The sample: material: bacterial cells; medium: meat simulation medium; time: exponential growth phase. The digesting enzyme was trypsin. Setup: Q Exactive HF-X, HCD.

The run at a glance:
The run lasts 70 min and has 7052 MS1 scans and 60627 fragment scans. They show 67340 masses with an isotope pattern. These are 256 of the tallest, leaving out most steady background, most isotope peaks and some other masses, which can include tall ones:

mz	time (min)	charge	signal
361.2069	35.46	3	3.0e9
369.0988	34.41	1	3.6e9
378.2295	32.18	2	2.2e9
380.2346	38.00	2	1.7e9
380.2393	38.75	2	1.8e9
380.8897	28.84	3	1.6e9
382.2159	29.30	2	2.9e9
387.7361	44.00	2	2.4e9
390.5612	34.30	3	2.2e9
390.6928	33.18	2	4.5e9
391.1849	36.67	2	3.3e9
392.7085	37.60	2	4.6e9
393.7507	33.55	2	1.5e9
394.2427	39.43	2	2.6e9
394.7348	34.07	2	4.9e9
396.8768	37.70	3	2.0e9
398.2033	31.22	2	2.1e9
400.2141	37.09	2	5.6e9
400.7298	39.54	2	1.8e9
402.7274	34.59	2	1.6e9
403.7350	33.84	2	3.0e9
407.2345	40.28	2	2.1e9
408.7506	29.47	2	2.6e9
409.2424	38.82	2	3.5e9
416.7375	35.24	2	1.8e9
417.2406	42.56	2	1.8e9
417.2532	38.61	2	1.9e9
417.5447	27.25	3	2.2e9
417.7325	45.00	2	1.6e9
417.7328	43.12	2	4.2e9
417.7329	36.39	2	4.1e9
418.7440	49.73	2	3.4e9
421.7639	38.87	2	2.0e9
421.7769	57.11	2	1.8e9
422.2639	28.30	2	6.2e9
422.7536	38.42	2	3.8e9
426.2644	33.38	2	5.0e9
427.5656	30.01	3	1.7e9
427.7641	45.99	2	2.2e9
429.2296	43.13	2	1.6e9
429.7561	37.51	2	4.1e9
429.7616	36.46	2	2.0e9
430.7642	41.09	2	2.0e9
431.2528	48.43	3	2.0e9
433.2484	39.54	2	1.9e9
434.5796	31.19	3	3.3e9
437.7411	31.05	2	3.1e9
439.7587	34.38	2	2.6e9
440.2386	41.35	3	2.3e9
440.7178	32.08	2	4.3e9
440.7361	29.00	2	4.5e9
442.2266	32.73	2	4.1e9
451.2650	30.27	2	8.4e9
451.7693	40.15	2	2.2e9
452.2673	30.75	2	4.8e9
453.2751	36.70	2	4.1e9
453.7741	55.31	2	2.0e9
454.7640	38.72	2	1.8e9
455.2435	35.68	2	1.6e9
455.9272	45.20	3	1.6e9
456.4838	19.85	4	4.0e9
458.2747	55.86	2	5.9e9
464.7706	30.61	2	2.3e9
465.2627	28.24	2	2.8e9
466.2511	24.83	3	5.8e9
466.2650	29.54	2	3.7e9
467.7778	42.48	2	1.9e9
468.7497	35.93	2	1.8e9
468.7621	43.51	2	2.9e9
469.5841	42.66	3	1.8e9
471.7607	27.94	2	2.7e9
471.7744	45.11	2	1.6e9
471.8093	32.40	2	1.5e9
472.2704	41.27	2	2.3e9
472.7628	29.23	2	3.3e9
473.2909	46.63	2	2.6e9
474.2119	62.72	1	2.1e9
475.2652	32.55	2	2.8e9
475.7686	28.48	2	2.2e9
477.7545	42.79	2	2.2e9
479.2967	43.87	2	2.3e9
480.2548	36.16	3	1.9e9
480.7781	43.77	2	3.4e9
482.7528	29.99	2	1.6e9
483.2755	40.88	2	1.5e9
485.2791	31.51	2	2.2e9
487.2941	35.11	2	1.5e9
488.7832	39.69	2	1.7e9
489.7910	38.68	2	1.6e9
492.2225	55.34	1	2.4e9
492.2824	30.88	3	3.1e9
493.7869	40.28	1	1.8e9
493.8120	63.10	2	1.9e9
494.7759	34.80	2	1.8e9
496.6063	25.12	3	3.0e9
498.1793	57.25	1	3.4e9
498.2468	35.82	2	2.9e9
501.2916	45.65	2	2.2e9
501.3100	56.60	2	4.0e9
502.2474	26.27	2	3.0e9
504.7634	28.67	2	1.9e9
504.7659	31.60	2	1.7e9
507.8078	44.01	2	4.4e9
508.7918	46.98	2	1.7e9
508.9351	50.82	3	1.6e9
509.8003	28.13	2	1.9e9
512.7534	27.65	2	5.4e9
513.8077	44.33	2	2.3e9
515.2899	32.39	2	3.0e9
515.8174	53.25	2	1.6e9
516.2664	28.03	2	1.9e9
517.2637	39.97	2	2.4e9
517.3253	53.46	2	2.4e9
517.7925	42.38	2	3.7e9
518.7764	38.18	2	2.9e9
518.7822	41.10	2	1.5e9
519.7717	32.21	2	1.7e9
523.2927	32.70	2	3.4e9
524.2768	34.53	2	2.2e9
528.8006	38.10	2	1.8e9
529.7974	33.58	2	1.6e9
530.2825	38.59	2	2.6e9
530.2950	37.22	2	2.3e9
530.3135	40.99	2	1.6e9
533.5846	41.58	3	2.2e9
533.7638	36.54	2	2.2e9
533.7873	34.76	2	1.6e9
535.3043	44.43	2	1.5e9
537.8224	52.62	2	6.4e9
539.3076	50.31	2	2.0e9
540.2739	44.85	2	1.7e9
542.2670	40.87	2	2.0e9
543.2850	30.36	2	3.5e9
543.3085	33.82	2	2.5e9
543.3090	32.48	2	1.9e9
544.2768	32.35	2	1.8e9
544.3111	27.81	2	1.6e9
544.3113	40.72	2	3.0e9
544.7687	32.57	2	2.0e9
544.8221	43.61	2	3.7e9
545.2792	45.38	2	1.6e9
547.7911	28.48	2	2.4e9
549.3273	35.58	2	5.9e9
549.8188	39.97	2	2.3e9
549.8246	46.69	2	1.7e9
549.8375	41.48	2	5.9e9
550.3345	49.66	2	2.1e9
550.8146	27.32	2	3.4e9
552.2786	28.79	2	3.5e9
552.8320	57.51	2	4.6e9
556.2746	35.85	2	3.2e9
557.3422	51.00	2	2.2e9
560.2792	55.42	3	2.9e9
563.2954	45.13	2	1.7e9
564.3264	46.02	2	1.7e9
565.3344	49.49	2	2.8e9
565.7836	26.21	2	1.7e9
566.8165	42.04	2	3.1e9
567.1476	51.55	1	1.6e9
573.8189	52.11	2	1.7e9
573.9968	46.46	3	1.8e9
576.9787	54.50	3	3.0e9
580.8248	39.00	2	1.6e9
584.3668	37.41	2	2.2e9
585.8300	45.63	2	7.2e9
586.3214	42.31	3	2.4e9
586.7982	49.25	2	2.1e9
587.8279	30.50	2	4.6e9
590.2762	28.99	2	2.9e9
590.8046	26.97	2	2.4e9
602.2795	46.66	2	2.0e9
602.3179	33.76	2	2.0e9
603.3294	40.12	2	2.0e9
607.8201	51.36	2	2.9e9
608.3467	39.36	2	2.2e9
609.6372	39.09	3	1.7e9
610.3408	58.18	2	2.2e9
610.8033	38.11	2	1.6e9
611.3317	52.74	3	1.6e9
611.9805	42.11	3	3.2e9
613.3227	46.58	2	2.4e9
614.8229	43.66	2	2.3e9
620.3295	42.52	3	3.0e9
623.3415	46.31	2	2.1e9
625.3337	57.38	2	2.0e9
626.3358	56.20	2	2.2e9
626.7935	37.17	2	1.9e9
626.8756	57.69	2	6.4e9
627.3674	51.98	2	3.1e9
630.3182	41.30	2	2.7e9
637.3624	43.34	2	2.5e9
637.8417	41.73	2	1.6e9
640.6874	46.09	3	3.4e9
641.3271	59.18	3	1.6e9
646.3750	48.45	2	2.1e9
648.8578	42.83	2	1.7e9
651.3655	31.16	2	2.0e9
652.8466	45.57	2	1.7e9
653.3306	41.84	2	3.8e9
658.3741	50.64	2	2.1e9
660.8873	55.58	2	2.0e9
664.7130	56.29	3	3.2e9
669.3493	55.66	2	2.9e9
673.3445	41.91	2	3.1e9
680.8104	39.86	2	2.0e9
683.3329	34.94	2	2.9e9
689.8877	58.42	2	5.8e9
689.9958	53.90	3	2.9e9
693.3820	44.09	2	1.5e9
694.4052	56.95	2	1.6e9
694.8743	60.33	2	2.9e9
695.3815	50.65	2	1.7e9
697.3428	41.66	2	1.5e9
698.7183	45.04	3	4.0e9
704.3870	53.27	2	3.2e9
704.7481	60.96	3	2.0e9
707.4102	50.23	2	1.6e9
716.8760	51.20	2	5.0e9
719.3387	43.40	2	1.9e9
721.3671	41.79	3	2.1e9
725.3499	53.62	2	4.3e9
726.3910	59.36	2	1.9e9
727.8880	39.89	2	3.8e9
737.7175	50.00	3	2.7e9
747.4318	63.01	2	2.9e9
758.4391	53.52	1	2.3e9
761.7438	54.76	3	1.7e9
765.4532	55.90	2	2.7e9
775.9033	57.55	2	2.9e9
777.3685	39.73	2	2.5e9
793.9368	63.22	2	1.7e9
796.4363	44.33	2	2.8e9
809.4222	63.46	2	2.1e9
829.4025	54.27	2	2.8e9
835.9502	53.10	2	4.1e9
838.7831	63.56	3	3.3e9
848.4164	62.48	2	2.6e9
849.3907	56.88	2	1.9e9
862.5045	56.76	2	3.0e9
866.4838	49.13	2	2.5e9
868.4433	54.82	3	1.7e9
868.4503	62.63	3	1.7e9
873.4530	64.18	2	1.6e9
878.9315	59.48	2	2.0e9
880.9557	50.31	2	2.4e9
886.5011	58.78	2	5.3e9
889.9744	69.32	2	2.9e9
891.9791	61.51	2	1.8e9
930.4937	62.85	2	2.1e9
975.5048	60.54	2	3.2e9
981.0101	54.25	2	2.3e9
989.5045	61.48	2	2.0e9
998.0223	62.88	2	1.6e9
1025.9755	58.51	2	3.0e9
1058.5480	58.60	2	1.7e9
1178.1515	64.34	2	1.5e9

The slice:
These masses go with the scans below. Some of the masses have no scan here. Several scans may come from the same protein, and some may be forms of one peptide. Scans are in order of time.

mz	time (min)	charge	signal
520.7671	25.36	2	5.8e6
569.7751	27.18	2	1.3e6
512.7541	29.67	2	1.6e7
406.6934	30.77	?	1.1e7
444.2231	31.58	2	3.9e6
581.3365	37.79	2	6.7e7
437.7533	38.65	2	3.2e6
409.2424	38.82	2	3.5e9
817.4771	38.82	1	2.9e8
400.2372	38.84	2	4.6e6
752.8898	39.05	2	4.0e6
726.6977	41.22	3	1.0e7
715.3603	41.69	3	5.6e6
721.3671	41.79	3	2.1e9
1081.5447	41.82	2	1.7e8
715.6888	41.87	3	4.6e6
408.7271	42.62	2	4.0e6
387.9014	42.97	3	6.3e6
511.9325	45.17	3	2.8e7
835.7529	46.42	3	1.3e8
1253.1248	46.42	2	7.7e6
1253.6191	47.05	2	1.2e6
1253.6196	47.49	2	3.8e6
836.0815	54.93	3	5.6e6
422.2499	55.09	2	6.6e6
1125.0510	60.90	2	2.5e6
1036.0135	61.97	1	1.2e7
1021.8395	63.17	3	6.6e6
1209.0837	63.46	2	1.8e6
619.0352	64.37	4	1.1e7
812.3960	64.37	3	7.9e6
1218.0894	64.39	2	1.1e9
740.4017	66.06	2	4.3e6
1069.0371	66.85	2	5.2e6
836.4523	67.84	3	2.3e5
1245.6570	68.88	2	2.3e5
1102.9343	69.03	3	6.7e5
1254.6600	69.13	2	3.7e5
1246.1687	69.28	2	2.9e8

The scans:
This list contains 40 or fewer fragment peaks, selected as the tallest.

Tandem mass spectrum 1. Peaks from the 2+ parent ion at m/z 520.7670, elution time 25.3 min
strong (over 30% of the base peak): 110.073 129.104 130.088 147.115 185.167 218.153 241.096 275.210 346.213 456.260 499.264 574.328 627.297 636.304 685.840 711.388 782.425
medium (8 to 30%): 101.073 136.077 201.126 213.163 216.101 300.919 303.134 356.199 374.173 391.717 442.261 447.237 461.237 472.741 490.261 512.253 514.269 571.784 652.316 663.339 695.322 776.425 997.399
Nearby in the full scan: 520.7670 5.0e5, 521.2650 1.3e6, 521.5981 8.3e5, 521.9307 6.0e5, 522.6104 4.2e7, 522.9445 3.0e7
Potential peptides:
- (carb)-SQAHLDAGAK 0.90
Source protein: Glyceraldehyde-3-phosphate dehydrogenase (gap, A0AB35FY40)
Ions assigned: Imm-Q 101.07, Imm-H 110.07, y1-H2O 129.10, y1-NH3 130.09, y1 147.12, y2-NH3 201.13, y2 218.15, b2-H2O 241.10, y4 346.21, y7^2 356.20, y8^2 391.72, y9-NH3^2 447.24, y5 461.24, parent-NH3^2 512.25, y6 574.33, b6 695.32, y7 711.39, y8 782.43

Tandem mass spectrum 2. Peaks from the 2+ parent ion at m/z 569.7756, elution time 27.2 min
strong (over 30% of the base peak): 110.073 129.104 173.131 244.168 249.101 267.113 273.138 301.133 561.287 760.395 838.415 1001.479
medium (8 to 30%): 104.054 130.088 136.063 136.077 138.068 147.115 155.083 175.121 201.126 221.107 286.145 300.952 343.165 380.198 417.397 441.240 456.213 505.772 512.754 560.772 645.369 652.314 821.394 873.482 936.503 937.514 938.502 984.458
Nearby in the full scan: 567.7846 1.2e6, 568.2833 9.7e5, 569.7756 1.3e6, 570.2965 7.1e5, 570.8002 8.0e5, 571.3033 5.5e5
Potential peptides:
- HYSVYAERN 0.50
- other 0.50
Source protein: Glyceraldehyde-3-phosphate dehydrogenase (gap, A0AB35FY40), if the peptide is right
Ions assigned: Imm-H 110.07, Imm-Y 136.08, a2 273.14, b2 301.13, parent-H2O^2 560.77, y5 652.31, y7-NH3 821.39, y7 838.42, y8-NH3 984.46, y8 1001.48

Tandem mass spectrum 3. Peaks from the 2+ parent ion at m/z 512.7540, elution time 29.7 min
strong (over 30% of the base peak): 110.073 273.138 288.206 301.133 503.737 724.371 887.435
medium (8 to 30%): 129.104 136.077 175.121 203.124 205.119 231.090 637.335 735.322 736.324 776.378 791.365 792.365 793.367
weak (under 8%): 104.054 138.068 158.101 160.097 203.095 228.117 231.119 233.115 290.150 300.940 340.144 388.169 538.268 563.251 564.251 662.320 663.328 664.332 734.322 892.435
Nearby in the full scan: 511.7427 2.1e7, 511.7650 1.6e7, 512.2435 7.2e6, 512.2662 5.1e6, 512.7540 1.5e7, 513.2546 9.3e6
Potential peptides:
- HYSVYAER 0.99
Source protein: Glyceraldehyde-3-phosphate dehydrogenase (gap, A0AB35FY40)
Ions assigned: Imm-H 110.07, Imm-Y 136.08, y1 175.12, a2 273.14, b2 301.13, b3 388.17, y4 538.27, y5 637.34, y6 724.37, y7 887.44

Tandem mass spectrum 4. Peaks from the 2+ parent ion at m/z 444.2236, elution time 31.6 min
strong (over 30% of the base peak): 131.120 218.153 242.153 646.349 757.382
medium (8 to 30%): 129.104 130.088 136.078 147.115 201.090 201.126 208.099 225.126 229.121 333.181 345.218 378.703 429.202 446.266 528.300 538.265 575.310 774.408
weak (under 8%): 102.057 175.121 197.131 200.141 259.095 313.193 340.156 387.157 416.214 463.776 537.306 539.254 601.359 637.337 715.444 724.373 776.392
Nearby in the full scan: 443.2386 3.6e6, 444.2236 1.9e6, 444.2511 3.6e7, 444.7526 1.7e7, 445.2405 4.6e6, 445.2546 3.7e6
Against scan 3, the neutral mass is about 137.06 Da lighter. The peaks in common include that scan's y1, y4, y5 and y6.
Potential peptides:
- YSVYAER 0.80
- other 0.20
Source protein: Glyceraldehyde-3-phosphate dehydrogenase (gap, A0AB35FY40), if the peptide is right
Ions assigned: Imm-Y 136.08, y1 175.12, y4 538.27, y5 637.34, y6 724.37

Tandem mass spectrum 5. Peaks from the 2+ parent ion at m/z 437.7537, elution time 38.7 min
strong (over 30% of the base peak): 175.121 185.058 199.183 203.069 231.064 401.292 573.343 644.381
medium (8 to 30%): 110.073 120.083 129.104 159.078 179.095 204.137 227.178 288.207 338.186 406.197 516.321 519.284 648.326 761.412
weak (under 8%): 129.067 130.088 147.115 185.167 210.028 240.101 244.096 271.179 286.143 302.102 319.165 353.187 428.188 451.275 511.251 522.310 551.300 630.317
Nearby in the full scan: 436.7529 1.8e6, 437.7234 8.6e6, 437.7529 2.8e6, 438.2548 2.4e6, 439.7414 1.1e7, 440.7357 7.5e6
Potential peptides:
- ILELSD(cam)K 0.75
- other 0.25
Source protein: Glyceraldehyde-3-phosphate dehydrogenase (gap, A0AB35FY40), if the peptide is right
Ions assigned: y1-H2O 129.10, y1-NH3 130.09, y1 147.12, a2 199.18, b2 227.18, y2 319.17, y3 406.20, y4 519.28, y5-H2O 630.32, y5 648.33, y6 761.41

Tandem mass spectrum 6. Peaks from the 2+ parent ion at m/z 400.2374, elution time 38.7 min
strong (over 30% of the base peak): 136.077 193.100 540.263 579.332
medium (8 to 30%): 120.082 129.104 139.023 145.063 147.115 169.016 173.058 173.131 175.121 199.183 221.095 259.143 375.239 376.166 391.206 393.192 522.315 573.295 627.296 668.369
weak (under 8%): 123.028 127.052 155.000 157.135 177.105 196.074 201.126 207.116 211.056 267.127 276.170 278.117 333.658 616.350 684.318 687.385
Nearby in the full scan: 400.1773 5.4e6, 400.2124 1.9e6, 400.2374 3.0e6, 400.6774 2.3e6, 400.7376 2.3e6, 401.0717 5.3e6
Potential peptides:
- ILELS(-h2o)DK 0.10
- ILELSD(-h2o)K 0.10
- ILE(-h2o)LSDK 0.10
- other 0.70
Source protein: Glyceraldehyde-3-phosphate dehydrogenase (gap, A0AB35FY40), if the peptide is right
Ions assigned (top candidate): y1-H2O 129.10, y1 147.12, a2 199.18, y5 573.30, y6-H2O 668.37

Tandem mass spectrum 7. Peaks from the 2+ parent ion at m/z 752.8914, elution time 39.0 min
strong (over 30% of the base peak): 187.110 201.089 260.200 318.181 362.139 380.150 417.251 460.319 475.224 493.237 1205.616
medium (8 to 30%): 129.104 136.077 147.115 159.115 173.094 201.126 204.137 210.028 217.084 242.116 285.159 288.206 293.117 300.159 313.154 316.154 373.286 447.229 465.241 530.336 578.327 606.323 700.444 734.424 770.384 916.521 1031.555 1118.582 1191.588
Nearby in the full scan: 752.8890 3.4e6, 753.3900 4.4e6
Potential peptides:
- AEVSSDDTGIIVNGK 0.99
Source protein: Glyceraldehyde-3-phosphate dehydrogenase (gap, A0AB35FY40)
Ions assigned: y1-H2O 129.10, y1 147.12, a2 173.09, y2-NH3 187.11, b2 201.09, y2 204.14, internal DT 217.08, b3 300.16, internal EVS 316.15, y3 318.18, y4 417.25, y5 530.34, y7 700.44, y9 916.52, y10 1031.56, y11 1118.58, y12 1205.62

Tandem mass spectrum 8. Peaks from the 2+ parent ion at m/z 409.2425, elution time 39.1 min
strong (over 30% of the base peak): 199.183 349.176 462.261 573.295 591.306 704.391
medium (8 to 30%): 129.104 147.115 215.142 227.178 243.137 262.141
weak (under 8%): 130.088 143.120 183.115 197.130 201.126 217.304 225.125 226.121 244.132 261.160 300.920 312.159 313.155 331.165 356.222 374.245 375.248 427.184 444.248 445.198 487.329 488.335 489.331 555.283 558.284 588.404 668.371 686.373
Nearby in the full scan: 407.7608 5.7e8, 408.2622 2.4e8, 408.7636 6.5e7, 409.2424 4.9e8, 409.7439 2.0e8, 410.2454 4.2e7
Potential peptides:
- ILELSDK 0.99
Source protein: Glyceraldehyde-3-phosphate dehydrogenase (gap, A0AB35FY40)
Ions assigned: y1-H2O 129.10, y1-NH3 130.09, y1 147.12, internal LS-H2O 183.12, a2 199.18, internal LS 201.13, internal LE-CO 215.14, internal LE-H2O 225.13, b2 227.18, internal LE 243.14, y2-H2O 244.13, y2 262.14, y3-H2O 331.17, y3 349.18, b3 356.22, y4-H2O 444.25, internal ELSD 445.20, y4 462.26, y5-H2O 573.30, y5 591.31, y6-H2O 686.37, y6 704.39

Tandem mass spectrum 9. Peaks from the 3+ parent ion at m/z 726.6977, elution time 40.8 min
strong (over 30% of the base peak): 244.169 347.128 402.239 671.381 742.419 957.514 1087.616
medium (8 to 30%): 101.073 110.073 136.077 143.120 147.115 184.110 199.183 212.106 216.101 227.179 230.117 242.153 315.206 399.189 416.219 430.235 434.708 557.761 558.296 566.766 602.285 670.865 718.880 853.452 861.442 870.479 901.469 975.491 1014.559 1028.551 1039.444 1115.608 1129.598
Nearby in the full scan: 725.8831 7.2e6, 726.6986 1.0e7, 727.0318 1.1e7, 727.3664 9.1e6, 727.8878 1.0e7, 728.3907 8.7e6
Potential peptides:
- AGTM(ox)TTVHAYTASQALQDAPK 0.99
Source protein: Glyceraldehyde-3-phosphate dehydrogenase (gap, A0AB35FY40)
Ions assigned: a2 101.07, Imm-H 110.07, Imm-Y 136.08, y1 147.12, b3-H2O 212.11, internal SQ 216.10, b3 230.12, internal LQ 242.15, y2 244.17, y3 315.21, b8-H2O^2 399.19, y4 430.24, b9-H2O^2 434.71, y5 558.30, b11-H2O^2 566.77, b12-H2O^2 602.29, y6 671.38, y7 742.42, y8-NH3 853.45, y8 870.48, y17^2 901.47, y9 957.51, y10 1028.55, y11 1129.60

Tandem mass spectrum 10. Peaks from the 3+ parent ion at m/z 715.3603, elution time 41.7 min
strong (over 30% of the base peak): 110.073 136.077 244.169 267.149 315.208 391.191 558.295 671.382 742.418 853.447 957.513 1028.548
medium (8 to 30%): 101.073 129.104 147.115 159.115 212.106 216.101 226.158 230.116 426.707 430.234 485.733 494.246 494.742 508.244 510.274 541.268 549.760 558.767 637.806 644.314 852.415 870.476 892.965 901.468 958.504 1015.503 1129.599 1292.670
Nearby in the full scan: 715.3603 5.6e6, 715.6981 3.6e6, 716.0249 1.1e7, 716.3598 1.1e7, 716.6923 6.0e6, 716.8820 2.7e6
Potential peptides:
- AGTMTT(-h2o)VHAYTASQALQDAPK 0.30
- AGTMT(-h2o)TVHAYTASQALQDAPK 0.25
- AGT(-h2o)MTTVHAYTASQALQDAPK 0.20
- other 0.25
Source protein: Glyceraldehyde-3-phosphate dehydrogenase (gap, A0AB35FY40), if the peptide is right
Ions assigned (top candidate): a2 101.07, Imm-H 110.07, y1-H2O 129.10, Imm-Y 136.08, y1 147.12, b3-H2O 212.11, internal SQ 216.10, y2-H2O 226.16, b3 230.12, y2 244.17, y3 315.21, b8^2 391.19, b9^2 426.71, y4 430.23, b10^2 508.24, y5-NH3 541.27, b11-H2O^2 549.76, y5 558.30, b11^2 558.77, b13^2 637.81, b7 644.31, y6 671.38, y7 742.42, b9 852.42, y8-NH3 853.45, y8 870.48, y9 957.51, y10 1028.55, y11 1129.60, y12 1292.67

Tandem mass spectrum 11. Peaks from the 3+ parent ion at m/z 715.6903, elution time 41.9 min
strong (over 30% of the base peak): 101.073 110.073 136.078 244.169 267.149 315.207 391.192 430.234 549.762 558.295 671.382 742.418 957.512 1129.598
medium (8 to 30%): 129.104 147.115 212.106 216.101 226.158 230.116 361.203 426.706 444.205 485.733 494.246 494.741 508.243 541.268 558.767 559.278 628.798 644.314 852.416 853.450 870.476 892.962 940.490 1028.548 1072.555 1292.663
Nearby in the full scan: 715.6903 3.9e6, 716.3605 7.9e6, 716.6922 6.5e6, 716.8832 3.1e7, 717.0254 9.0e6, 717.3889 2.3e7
Potential peptides: not identified

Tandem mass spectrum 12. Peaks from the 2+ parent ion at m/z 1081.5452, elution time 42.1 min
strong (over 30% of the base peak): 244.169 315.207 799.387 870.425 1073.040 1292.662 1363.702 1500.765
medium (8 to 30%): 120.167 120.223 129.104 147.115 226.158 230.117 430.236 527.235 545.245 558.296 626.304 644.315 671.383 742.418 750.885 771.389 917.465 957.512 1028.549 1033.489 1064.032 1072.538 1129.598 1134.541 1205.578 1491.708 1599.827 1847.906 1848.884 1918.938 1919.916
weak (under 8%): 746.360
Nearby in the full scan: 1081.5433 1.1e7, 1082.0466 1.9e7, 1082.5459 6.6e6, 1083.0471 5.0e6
Relative to scan 9, the neutral mass is about 16.00 Da lighter. Shared peaks include that scan's y3, y4, y5, y6, y7, y9, y10 and y11.
Potential peptides:
- AGTMTTVHAYTASQALQDAPK 0.99
Source protein: Glyceraldehyde-3-phosphate dehydrogenase (gap, A0AB35FY40)
Ions assigned: y1-H2O 129.10, y1 147.12, y2-H2O 226.16, b3 230.12, y2 244.17, y3 315.21, y4 430.24, b6-H2O 545.25, y5 558.30, b7-H2O 644.32, y6 671.38, y7 742.42, b15^2 746.36, y14^2 750.89, a8 771.39, b8 799.39, b9 870.43, y9 957.51, y10 1028.55, b10 1033.49, parent-H2O^2 1072.54, parent-NH3^2 1073.04, y11 1129.60, b11 1134.54, b12 1205.58, y12 1292.66, y13 1363.70, b15 1491.71, y14 1500.77, y15 1599.83

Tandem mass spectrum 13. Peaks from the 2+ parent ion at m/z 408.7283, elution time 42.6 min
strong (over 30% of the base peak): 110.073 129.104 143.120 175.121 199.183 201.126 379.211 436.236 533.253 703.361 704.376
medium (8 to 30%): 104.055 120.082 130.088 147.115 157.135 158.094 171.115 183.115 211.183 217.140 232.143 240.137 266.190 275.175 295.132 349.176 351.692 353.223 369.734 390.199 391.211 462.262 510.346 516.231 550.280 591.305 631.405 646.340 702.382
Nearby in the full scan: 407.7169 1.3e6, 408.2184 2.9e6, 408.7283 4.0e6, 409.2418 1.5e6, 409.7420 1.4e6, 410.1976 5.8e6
Potential peptides:
- IGIN(-nh3)GFGR 0.75
- other 0.25
Source protein: Glyceraldehyde-3-phosphate dehydrogenase (gap, A0AB35FY40), if the peptide is right
Ions assigned: Imm-F 120.08, a2 143.12, y1-NH3 158.09, b2 171.12, y1 175.12, y2 232.14, b3-H2O 266.19, y3 379.21, y4 436.24, y5-NH3 516.23, y5 533.25, y6 646.34, y7 703.36

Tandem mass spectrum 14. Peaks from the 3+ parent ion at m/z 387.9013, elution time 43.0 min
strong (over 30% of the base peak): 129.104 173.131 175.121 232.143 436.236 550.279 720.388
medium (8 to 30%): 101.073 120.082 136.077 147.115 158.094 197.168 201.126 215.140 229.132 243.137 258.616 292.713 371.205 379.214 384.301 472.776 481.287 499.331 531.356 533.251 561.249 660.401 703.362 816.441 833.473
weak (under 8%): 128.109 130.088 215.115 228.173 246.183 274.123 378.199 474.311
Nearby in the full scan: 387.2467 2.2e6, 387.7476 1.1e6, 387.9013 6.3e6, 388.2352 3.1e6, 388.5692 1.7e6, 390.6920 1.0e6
Potential peptides:
- TVKIGINGFGR 0.99
Source protein: Glyceraldehyde-3-phosphate dehydrogenase (gap, A0AB35FY40)
Ions assigned: Imm-F 120.08, y1-NH3 158.09, a2 173.13, y1 175.12, b2 201.13, y2-NH3 215.12, internal VK 228.17, y2 232.14, y3 379.21, y4 436.24, y9-NH3^2 472.78, y9^2 481.29, b5 499.33, y5-NH3 533.25, y5 550.28, y7-NH3 703.36, y7 720.39, y8-NH3 816.44, y8 833.47

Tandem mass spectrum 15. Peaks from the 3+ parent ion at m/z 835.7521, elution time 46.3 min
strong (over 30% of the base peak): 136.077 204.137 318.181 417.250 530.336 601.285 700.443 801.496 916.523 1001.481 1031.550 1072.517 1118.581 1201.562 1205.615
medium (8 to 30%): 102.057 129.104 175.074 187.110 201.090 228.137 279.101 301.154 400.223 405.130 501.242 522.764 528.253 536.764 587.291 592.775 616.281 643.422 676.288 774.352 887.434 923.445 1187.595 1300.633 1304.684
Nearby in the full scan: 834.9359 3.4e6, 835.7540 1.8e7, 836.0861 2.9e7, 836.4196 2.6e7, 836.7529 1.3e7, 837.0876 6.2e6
Relative to scan 7, the neutral mass is about 1000.47 Da heavier. The peaks in common include scan 7's y3, y4, y5, y7, y9, y10, y11 and y12. Shifted by that mass: scan 7's b2 to 1201.56 (b11 here), b3 to 1300.63 (b12 here).
Potential peptides:
- YDSIHGTLNAEVSSDDTGIIVNGK 0.99
Source protein: Glyceraldehyde-3-phosphate dehydrogenase (gap, A0AB35FY40)
Ions assigned: Imm-E 102.06, y1-H2O 129.10, Imm-Y 136.08, internal SS 175.07, y2-NH3 187.11, internal AE 201.09, y2 204.14, internal LN 228.14, b2 279.10, y3-NH3 301.15, y3 318.18, y4-NH3 400.22, internal SSDD 405.13, y4 417.25, b9^2 501.24, b10-NH3^2 528.25, y5 530.34, b10^2 536.76, b11-NH3^2 592.78, b11^2 601.29, b5 616.28, y6 643.42, y7 700.44, b7 774.35, y8 801.50, b8 887.43, y9 916.52, b9 1001.48, y10 1031.55, b10 1072.52, y11 1118.58, y12-H2O 1187.60, b11 1201.56, y12 1205.62, b12 1300.63, y13 1304.68

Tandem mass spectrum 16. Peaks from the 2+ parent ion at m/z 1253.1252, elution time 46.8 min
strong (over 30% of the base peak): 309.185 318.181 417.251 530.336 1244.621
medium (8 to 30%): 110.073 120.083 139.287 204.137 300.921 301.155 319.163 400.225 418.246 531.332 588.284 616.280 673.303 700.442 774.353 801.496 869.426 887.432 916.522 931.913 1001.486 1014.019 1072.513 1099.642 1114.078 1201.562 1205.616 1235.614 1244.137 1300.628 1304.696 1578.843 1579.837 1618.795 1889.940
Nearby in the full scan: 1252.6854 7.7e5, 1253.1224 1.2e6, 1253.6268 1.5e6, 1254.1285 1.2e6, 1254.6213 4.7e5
Same neutral mass as scan 15, at another charge and at about the same time. Recurring here: that scan's y3, y4, y5, y7, y8, y9, y12 and y13.
Potential peptides:
- YDSIHGTLNAEVSSDDTGIIVNGK 0.99
Source protein: Glyceraldehyde-3-phosphate dehydrogenase (gap, A0AB35FY40)
Ions assigned: Imm-H 110.07, y2 204.14, y3-NH3 301.16, y3 318.18, y4-NH3 400.23, y4 417.25, y5 530.34, a5 588.28, b5 616.28, b6 673.30, y7 700.44, b7 774.35, y8 801.50, b8-H2O 869.43, b8 887.43, y9 916.52, b18^2 931.91, b9 1001.49, y20^2 1014.02, b10 1072.51, y22^2 1114.08, b11 1201.56, y12 1205.62, parent-NH3^2 1244.62, b12 1300.63, y13 1304.70

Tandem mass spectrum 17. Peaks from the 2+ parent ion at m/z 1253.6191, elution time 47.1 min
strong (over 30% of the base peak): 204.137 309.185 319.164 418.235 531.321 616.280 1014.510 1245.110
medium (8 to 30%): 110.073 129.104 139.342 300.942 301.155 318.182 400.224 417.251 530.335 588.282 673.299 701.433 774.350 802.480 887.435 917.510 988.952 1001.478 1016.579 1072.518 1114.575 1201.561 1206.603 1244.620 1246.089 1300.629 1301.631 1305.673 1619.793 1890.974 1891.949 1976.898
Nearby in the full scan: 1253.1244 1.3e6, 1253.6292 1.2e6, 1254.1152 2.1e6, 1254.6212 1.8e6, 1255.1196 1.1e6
Against scan 16, this peptide measures about 0.99 Da heavier. Recurring here: scan 16's b6, b7, b8, b9, b10, b11, b12 and y2. Moved by the same mass: that scan's y3 to 319.16, y4 to 418.24, y5 to 531.32, y7 to 701.43, y8 to 802.48.
Potential peptides:
- YDSIHGTLNAEVSSDDTGIIVN(deam)GK 0.75
- other 0.25
Source protein: Glyceraldehyde-3-phosphate dehydrogenase (gap, A0AB35FY40), if the peptide is right
Ions assigned: Imm-H 110.07, y1-H2O 129.10, y2 204.14, y3-H2O 301.16, y3 319.16, y4-H2O 400.22, y4 418.24, y5 531.32, a5 588.28, b5 616.28, b6 673.30, y7 701.43, b7 774.35, y8 802.48, b8 887.44, y9 917.51, b9 1001.48, y20^2 1014.51, b10 1072.52, y22^2 1114.58, b11 1201.56, y12 1206.60, parent-H2O^2 1244.62, parent-NH3^2 1245.11, b12 1300.63, b12 iso1 1301.63, y13 1305.67, y16 1619.79, y19 1890.97

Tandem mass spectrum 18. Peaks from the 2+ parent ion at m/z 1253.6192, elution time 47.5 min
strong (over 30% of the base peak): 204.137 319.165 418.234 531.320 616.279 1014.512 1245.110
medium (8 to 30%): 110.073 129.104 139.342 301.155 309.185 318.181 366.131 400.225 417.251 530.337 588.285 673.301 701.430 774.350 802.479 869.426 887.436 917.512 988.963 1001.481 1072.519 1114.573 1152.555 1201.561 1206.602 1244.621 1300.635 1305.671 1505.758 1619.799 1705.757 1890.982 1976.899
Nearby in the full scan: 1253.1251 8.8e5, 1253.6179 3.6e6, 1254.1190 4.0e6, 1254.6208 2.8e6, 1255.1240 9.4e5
Compared with scan 16, this peptide measures about 0.99 Da heavier. The peaks in common include that scan's b6, b7, b8, b9, b10, b11, b12 and y2. Moved by the same mass: scan 16's y3 to 319.17, y4 to 418.23, y5 to 531.32, y7 to 701.43, y8 to 802.48.
Potential peptides:
- YDSIHGTLNAEVSSDDTGIIVN(deam)GK 0.95
Source protein: Glyceraldehyde-3-phosphate dehydrogenase (gap, A0AB35FY40)
Ions assigned: Imm-H 110.07, y1-H2O 129.10, y2 204.14, y3-H2O 301.16, y3 319.17, b3 366.13, y4-H2O 400.23, y4 418.23, y5 531.32, a5 588.29, b5 616.28, b6 673.30, y7 701.43, b7 774.35, y8 802.48, b8-H2O 869.43, b8 887.44, y9 917.51, b9 1001.48, y20^2 1014.51, b10 1072.52, y22^2 1114.57, b11 1201.56, y12 1206.60, parent-H2O^2 1244.62, parent-NH3^2 1245.11, b12 1300.64, y13 1305.67, y15 1505.76, y16 1619.80

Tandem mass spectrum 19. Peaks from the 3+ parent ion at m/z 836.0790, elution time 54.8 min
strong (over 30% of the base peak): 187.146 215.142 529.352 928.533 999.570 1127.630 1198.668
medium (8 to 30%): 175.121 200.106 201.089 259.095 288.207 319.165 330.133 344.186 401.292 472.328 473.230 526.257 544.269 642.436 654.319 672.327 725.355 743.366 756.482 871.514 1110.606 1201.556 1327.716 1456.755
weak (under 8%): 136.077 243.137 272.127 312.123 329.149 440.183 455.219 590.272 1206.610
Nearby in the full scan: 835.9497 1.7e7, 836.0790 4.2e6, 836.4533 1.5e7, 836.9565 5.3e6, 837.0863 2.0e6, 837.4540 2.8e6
Potential peptides: unidentified

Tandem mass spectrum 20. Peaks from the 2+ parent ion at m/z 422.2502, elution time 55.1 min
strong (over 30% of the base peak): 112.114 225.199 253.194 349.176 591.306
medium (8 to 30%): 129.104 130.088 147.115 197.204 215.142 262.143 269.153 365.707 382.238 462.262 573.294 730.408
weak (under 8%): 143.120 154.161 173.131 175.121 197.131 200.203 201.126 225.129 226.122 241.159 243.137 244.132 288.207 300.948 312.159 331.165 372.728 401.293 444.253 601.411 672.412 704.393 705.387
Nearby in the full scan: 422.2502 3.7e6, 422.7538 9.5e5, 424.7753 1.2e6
Compared with scan 8, the neutral mass is about 26.02 Da heavier. The peaks in common include scan 8's y1, y2, y3, y4, y5 and y6. Moved by the same mass: that scan's b2 to 253.19, b3 to 382.24.
Potential peptides:
- (+26)-ILELSDK 0.80
- other 0.20
Source protein: Glyceraldehyde-3-phosphate dehydrogenase (gap, A0AB35FY40), if the peptide is right
Ions assigned: a1 112.11, y1-H2O 129.10, y1-NH3 130.09, y1 147.12, internal LS-CO 173.13, internal LS 201.13, internal LE-CO 215.14, a2 225.20, internal LE 243.14, y2-H2O 244.13, b2 253.19, y2 262.14, y3-H2O 331.17, y3 349.18, b3 382.24, y4-H2O 444.25, y4 462.26, y5-H2O 573.29, y5 591.31, y6 704.39

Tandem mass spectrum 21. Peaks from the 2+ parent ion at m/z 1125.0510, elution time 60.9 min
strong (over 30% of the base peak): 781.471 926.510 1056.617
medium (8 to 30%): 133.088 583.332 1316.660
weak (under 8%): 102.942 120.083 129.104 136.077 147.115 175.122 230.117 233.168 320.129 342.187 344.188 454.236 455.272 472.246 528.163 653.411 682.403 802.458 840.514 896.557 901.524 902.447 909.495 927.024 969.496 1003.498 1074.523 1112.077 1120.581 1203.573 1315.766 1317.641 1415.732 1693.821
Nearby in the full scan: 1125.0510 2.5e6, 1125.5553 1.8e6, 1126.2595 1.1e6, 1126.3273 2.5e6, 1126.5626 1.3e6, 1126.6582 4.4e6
Potential peptides:
- VANDGVDYVLEATGFYTSAEK 0.90
Source protein: Glyceraldehyde-3-phosphate dehydrogenase (gap, A0AB35FY40)
Ions assigned: Imm-F 120.08, y1-H2O 129.10, Imm-Y 136.08, y1 147.12, y8 902.45, y9 1003.50, y10 1074.52, y11 1203.57, y12 1316.66, y13 1415.73, y15 1693.82

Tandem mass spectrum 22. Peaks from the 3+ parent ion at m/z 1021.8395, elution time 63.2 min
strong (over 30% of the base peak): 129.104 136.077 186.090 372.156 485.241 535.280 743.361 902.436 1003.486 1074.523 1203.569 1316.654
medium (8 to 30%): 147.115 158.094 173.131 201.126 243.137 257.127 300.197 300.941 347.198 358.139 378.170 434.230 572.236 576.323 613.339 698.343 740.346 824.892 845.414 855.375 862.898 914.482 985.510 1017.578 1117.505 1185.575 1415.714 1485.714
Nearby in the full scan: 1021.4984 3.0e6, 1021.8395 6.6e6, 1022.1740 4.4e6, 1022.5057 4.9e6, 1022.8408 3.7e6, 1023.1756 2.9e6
Relative to scan 21, this peptide measures about 814.41 Da heavier. The peaks in common include scan 21's y1, y8, y9, y10, y11, y12 and y13.
Potential peptides:
- NAADLKW(ox)VANDGVDYVLEATGFYTSAEK 0.75
- other 0.25
Source protein: Glyceraldehyde-3-phosphate dehydrogenase (gap, A0AB35FY40), if the peptide is right
Ions assigned: y1-H2O 129.10, Imm-Y 136.08, y1 147.12, a2 158.09, b2 186.09, internal LE 243.14, b3 257.13, y3 347.20, internal ANDG 358.14, b4 372.16, internal VDY 378.17, y4 434.23, b5 485.24, y5 535.28, b6 613.34, y6 698.34, b14^2 743.36, b15^2 824.89, y7 845.41, y8 902.44, b8 914.48, y9 1003.49, y10 1074.52, y11 1203.57, y12 1316.65, y13 1415.71, b14 1485.71

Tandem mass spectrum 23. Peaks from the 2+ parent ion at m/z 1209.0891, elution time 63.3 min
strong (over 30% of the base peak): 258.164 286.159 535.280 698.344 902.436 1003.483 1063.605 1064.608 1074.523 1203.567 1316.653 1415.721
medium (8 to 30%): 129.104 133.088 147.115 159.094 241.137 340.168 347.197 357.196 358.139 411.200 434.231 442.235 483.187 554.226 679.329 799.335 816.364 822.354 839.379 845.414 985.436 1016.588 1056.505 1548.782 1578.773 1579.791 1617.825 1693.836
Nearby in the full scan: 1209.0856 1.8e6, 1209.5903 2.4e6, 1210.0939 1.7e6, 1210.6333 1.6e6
Compared with scan 21, this peptide measures about 168.08 Da heavier. Recurring here: that scan's y1, y8, y9, y10, y11, y12 and y13.
Potential peptides:
- WVAND(-h2o)GVDYVLEATGFYTSAEK 0.75
- WVANDGVD(-h2o)YVLEATGFYTSAEK 0.10
- other 0.15
Source protein: Glyceraldehyde-3-phosphate dehydrogenase (gap, A0AB35FY40)
Ions assigned (top candidate): y1-H2O 129.10, y1 147.12, Imm-W 159.09, a2 258.16, b2 286.16, y3 347.20, b3 357.20, y4 434.23, y5 535.28, y6 698.34, b8-NH3 822.35, b8 839.38, y7 845.41, y8 902.44, y9 1003.48, y10-H2O 1056.51, y10 1074.52, y11 1203.57, y12 1316.65, y13 1415.72

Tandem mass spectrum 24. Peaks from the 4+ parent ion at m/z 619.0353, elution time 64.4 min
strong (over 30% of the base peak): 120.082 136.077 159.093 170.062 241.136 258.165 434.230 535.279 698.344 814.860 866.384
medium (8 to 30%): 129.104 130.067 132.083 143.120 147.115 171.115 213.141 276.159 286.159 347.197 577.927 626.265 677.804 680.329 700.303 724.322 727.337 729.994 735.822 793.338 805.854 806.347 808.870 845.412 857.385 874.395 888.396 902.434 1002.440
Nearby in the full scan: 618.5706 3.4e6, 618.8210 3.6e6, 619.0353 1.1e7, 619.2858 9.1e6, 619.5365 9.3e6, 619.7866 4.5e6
Potential peptides:
- WVANDGVDYVLEATGFYTSAEK with a calcium ion in place of two protons (+37.947 Da) (unlocalised) 0.90
Source protein: Glyceraldehyde-3-phosphate dehydrogenase (gap, A0AB35FY40)
Ions assigned: Imm-F 120.08, y1-H2O 129.10, Imm-Y 136.08, internal VA-CO 143.12, y1 147.12, Imm-W 159.09, internal VA 171.12, a2 258.17, y2 276.16, b2 286.16, y3 347.20, y4 434.23, y5 535.28, b6-NH3 626.27, y12^2 677.80, y6-H2O 680.33, y6 698.34, y13^2 727.34, y14^2 808.87, y7 845.41, b8 857.39, y15^2 866.38, y8 902.43, b9-H2O 1002.44

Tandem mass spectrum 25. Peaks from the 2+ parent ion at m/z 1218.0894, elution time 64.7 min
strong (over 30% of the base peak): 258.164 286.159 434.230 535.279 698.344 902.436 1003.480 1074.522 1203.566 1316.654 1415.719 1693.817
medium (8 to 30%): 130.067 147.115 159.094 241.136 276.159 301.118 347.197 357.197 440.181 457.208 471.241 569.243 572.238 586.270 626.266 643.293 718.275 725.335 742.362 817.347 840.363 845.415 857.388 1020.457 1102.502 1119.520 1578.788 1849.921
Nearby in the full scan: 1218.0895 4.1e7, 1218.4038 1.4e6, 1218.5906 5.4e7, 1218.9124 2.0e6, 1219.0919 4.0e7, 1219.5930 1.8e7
Relative to scan 24, the neutral mass is about 37.95 Da lighter. The peaks in common include that scan's y1, y2, y3, y4, y5, y6, y7 and y8.
Potential peptides:
- WVANDGVDYVLEATGFYTSAEK 0.99
Source protein: Glyceraldehyde-3-phosphate dehydrogenase (gap, A0AB35FY40)
Ions assigned: y1 147.12, Imm-W 159.09, a2 258.16, y2 276.16, b2 286.16, internal AND 301.12, y3 347.20, b3 357.20, y4 434.23, b4 471.24, y5 535.28, b5-NH3 569.24, b5 586.27, b6-NH3 626.27, b6 643.29, y6 698.34, b7-NH3 725.34, b7 742.36, b8-NH3 840.36, y7 845.42, b8 857.39, y8 902.44, y9 1003.48, b9 1020.46, y10 1074.52, b10-NH3 1102.50, b10 1119.52, y11 1203.57, y12 1316.65, y13 1415.72, y14 1578.79, y15 1693.82, y17 1849.92

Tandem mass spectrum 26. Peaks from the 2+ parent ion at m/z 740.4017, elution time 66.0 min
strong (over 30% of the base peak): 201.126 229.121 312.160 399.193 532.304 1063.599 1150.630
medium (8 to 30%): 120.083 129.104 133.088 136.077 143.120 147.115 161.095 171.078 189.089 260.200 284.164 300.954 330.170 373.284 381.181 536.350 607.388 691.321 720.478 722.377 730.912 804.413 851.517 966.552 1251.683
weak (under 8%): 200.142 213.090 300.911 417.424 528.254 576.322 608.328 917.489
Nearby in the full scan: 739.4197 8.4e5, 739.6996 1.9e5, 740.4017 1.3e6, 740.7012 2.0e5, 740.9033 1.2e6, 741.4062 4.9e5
Potential peptides:
- DLTSPDMLAYLLK 0.99
Source protein: Glyceraldehyde-3-phosphate dehydrogenase (gap, A0AB35FY40)
Ions assigned: y1-H2O 129.10, Imm-Y 136.08, y1 147.12, internal TS-CO 161.10, internal TS-H2O 171.08, internal TS 189.09, a2 201.13, internal PD 213.09, b2 229.12, y2 260.20, b3-H2O 312.16, b3 330.17, y3 373.28, b4-H2O 399.19, internal PDMLA 528.25, y9^2 532.30, y4 536.35, y5 607.39, internal PDMLAY 691.32, y6 720.48, y7 851.52, y8 966.55, y9 1063.60, y10 1150.63, y11 1251.68

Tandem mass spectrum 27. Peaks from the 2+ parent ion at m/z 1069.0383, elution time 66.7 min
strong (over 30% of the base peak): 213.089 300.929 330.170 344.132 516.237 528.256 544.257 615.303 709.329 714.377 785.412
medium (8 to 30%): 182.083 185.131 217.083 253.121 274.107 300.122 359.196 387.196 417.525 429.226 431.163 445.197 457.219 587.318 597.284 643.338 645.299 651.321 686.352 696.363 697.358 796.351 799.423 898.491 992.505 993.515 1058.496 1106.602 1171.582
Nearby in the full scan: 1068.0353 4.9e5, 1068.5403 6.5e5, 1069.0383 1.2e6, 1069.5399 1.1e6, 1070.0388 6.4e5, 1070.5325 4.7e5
Potential peptides:
- ASDIEVVAINDLTSPDMLAY 0.99
Source protein: Glyceraldehyde-3-phosphate dehydrogenase (gap, A0AB35FY40)
Ions assigned: y1 182.08, internal AI 185.13, internal PD 213.09, y2 253.12, b3 274.11, internal SPD 300.12, internal DLT 330.17, internal PDM 344.13, a4 359.20, b4 387.20, internal SPDM 431.16, internal SDIE 445.20, internal PDML 457.22, b5 516.24, internal PDMLA 528.26, b6 615.30, b7-H2O 696.36, y6 709.33, b7 714.38, b8 785.41, b9 898.49

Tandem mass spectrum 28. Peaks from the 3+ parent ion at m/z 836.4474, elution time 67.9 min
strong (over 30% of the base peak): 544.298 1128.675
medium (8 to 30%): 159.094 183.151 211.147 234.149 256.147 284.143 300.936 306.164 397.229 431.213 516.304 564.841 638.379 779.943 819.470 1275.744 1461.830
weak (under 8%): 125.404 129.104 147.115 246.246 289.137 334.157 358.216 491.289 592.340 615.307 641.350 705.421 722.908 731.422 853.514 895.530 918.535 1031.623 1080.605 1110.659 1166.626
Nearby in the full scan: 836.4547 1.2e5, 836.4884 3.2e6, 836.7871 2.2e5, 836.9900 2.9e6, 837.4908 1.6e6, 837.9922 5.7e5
Potential peptides:
- ASDIEVVAINDLTSPDM(ox)LAYLLK 0.60
- other 0.40
Source protein: Glyceraldehyde-3-phosphate dehydrogenase (gap, A0AB35FY40), if the peptide is right
Ions assigned: y1-H2O 129.10, y1 147.12, b6 615.31, y8-CH4SO 918.54, y10 1166.63

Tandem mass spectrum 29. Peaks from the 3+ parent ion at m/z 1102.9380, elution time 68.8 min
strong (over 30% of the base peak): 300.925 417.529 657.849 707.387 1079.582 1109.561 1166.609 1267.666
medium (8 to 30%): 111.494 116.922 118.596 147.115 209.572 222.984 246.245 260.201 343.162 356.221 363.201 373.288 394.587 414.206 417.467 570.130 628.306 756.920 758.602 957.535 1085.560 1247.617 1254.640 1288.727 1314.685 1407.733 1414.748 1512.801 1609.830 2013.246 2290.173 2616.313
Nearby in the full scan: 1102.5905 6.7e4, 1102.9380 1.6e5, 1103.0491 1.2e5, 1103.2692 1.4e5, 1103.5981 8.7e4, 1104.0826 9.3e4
Potential peptides:
- ILELSDKASDIEVVAINDLTSPDM(ox)LAYLLK with an M+1 precursor 0.90
Source protein: Glyceraldehyde-3-phosphate dehydrogenase (gap, A0AB35FY40)
Ions assigned: y1 147.12, y2 260.20, internal IND 343.16, b3 356.22, y3 373.29, b12^2 657.85, b13^2 707.39, b14^2 756.92, b9 957.54, y9 1079.58, y10 1166.61, y11 1267.67, b12 1314.69, b14 1512.80, y14 1609.83

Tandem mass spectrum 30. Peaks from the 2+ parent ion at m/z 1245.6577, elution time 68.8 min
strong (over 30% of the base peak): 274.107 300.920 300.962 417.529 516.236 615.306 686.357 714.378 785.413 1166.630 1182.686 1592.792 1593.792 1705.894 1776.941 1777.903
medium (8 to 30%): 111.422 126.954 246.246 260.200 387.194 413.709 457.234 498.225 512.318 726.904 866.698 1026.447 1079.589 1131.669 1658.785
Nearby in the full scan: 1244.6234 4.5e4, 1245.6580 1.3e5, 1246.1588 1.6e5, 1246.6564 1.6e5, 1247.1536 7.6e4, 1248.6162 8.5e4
Potential peptides:
- ASDIEVVAIN(-nh3)DLTSPDM(ox)LAYLLK 0.35
- other 0.65
Source protein: Glyceraldehyde-3-phosphate dehydrogenase (gap, A0AB35FY40), if the peptide is right
Ions assigned: y2 260.20, b3 274.11, b4 387.19, internal DIEV 457.23, b5-H2O 498.23, b5 516.24, b6 615.31, b7 714.38, b8 785.41, y9 1079.59, y10 1166.63, y14 1592.79, y14 iso1 1593.79, y15 1705.89, y16 1776.94

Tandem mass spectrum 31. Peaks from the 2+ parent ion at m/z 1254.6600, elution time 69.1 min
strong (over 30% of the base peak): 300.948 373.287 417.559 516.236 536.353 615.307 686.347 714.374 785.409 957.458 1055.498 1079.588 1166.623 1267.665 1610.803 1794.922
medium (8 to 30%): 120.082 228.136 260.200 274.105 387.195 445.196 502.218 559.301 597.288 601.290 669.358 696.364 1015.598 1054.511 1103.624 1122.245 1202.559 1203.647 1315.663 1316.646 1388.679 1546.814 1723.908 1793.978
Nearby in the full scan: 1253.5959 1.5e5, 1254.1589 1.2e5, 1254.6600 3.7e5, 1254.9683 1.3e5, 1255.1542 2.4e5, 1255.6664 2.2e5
Relative to scan 27, this peptide measures about 371.24 Da heavier. The peaks in common include scan 27's b3, b4, b5, b6, b7 and b8.
Potential peptides:
- ASDIEVVAIN(deam)DLTSPDM(ox)LAYLLK 0.95
Source protein: Glyceraldehyde-3-phosphate dehydrogenase (gap, A0AB35FY40)
Ions assigned: y2 260.20, b3 274.11, y3 373.29, b4 387.20, internal SDIE 445.20, b5 516.24, y4 536.35, b6-H2O 597.29, b6 615.31, b7-H2O 696.36, b7 714.37, b8 785.41, y9-CH4SO 1015.60, y9 1079.59, y10 1166.62, y11 1267.67, y14-CH4SO 1546.81, y14 1610.80, y15 1723.91, y16 1794.92

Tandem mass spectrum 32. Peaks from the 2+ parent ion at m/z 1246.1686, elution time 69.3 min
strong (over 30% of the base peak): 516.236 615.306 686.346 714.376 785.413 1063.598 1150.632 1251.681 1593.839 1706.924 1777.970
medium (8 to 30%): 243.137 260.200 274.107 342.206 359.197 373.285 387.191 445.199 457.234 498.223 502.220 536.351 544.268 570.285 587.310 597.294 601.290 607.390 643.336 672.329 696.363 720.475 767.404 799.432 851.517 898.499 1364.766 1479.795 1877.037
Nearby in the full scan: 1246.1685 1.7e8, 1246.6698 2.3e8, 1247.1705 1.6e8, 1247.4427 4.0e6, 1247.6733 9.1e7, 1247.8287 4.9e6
Against scan 27, the neutral mass is about 354.26 Da heavier. The peaks in common include that scan's b3, b4, b5, b6, b7, b8 and b9. Shifted by that mass: scan 27's y1 to 536.35 (y4 here), y2 to 607.39 (y5 here), y6 to 1063.60 (y9 here).
Potential peptides:
- ASDIEVVAINDLTSPDMLAYLLK 0.99
Source protein: Glyceraldehyde-3-phosphate dehydrogenase (gap, A0AB35FY40)
Ions assigned: internal IE 243.14, y2 260.20, b3 274.11, internal IEV 342.21, a4 359.20, y3 373.29, b4 387.19, internal SDIE 445.20, internal DIEV 457.23, b5-H2O 498.22, b5 516.24, y4 536.35, a6 587.31, b6-H2O 597.29, y5 607.39, b6 615.31, b7-H2O 696.36, b7 714.38, y6 720.48, b8-H2O 767.40, b8 785.41, y7 851.52, b9 898.50, y9 1063.60, y10 1150.63, y11 1251.68, y12 1364.77, y13 1479.80, y14 1593.84, y15 1706.92, y16 1777.97, y17 1877.04

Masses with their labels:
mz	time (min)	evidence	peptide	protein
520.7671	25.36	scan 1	(carb)-SQAHLDAGAK	gap
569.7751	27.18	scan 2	HYSVYAERN (uncertain)	gap, if the peptide is right
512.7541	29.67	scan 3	HYSVYAER	gap
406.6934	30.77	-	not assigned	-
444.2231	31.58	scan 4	YSVYAER (uncertain)	gap, if the peptide is right
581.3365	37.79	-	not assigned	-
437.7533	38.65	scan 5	ILELSD(cam)K (uncertain)	gap, if the peptide is right
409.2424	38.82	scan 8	ILELSDK	gap
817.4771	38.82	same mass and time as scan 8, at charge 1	ILELSDK	gap
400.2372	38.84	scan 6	ILELS(-h2o)DK (only a guess)	gap, if the peptide is right
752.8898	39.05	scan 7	AEVSSDDTGIIVNGK	gap
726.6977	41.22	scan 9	AGTM(ox)TTVHAYTASQALQDAPK	gap
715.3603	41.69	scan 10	AGTMTT(-h2o)VHAYTASQALQDAPK (only a guess)	gap, if the peptide is right
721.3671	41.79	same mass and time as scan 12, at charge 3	AGTMTTVHAYTASQALQDAPK	gap
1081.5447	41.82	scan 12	AGTMTTVHAYTASQALQDAPK	gap
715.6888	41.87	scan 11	not assigned	-
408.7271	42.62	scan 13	IGIN(-nh3)GFGR (uncertain)	gap, if the peptide is right
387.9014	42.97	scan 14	TVKIGINGFGR	gap
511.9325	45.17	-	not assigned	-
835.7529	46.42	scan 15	YDSIHGTLNAEVSSDDTGIIVNGK	gap
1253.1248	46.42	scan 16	YDSIHGTLNAEVSSDDTGIIVNGK	gap
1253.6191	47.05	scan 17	YDSIHGTLNAEVSSDDTGIIVN(deam)GK (uncertain)	gap, if the peptide is right
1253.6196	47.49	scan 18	YDSIHGTLNAEVSSDDTGIIVN(deam)GK	gap
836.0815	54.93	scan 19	not assigned	-
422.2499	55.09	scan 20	(+26)-ILELSDK (uncertain)	gap, if the peptide is right
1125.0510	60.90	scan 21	VANDGVDYVLEATGFYTSAEK	gap
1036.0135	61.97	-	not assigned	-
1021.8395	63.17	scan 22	NAADLKW(ox)VANDGVDYVLEATGFYTSAEK (uncertain)	gap, if the peptide is right
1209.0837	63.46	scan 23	WVAND(-h2o)GVDYVLEATGFYTSAEK (site uncertain)	gap
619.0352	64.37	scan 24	WVANDGVDYVLEATGFYTSAEK with a calcium ion in place of two protons (+37.947 Da); the site is not settled	gap
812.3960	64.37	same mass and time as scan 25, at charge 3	WVANDGVDYVLEATGFYTSAEK	gap
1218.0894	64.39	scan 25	WVANDGVDYVLEATGFYTSAEK	gap
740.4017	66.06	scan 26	DLTSPDMLAYLLK	gap
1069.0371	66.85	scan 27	ASDIEVVAINDLTSPDMLAY	gap
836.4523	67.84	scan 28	ASDIEVVAINDLTSPDM(ox)LAYLLK (uncertain)	gap, if the peptide is right
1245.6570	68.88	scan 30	ASDIEVVAIN(-nh3)DLTSPDM(ox)LAYLLK (only a guess)	gap, if the peptide is right
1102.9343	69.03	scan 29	ILELSDKASDIEVVAINDLTSPDM(ox)LAYLLK with an M+1 precursor	gap
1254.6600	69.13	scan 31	ASDIEVVAIN(deam)DLTSPDM(ox)LAYLLK	gap
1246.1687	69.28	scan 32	ASDIEVVAINDLTSPDMLAYLLK	gap

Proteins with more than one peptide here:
- Scans 1, 3, 7, 8, 9, 12, 14, 15, 16, 18, 21, 23, 24, 25, 26, 27, 29, 31 and 32: 13 peptides of Glyceraldehyde-3-phosphate dehydrogenase (gap, A0AB35FY40). These scans cover residues 2-12, 21-82, 89-120 and 175-195 of its 338 residues. Scans 2, 4, 5, 6, 10, 13, 17, 20, 22, 28 and 30 may belong here too.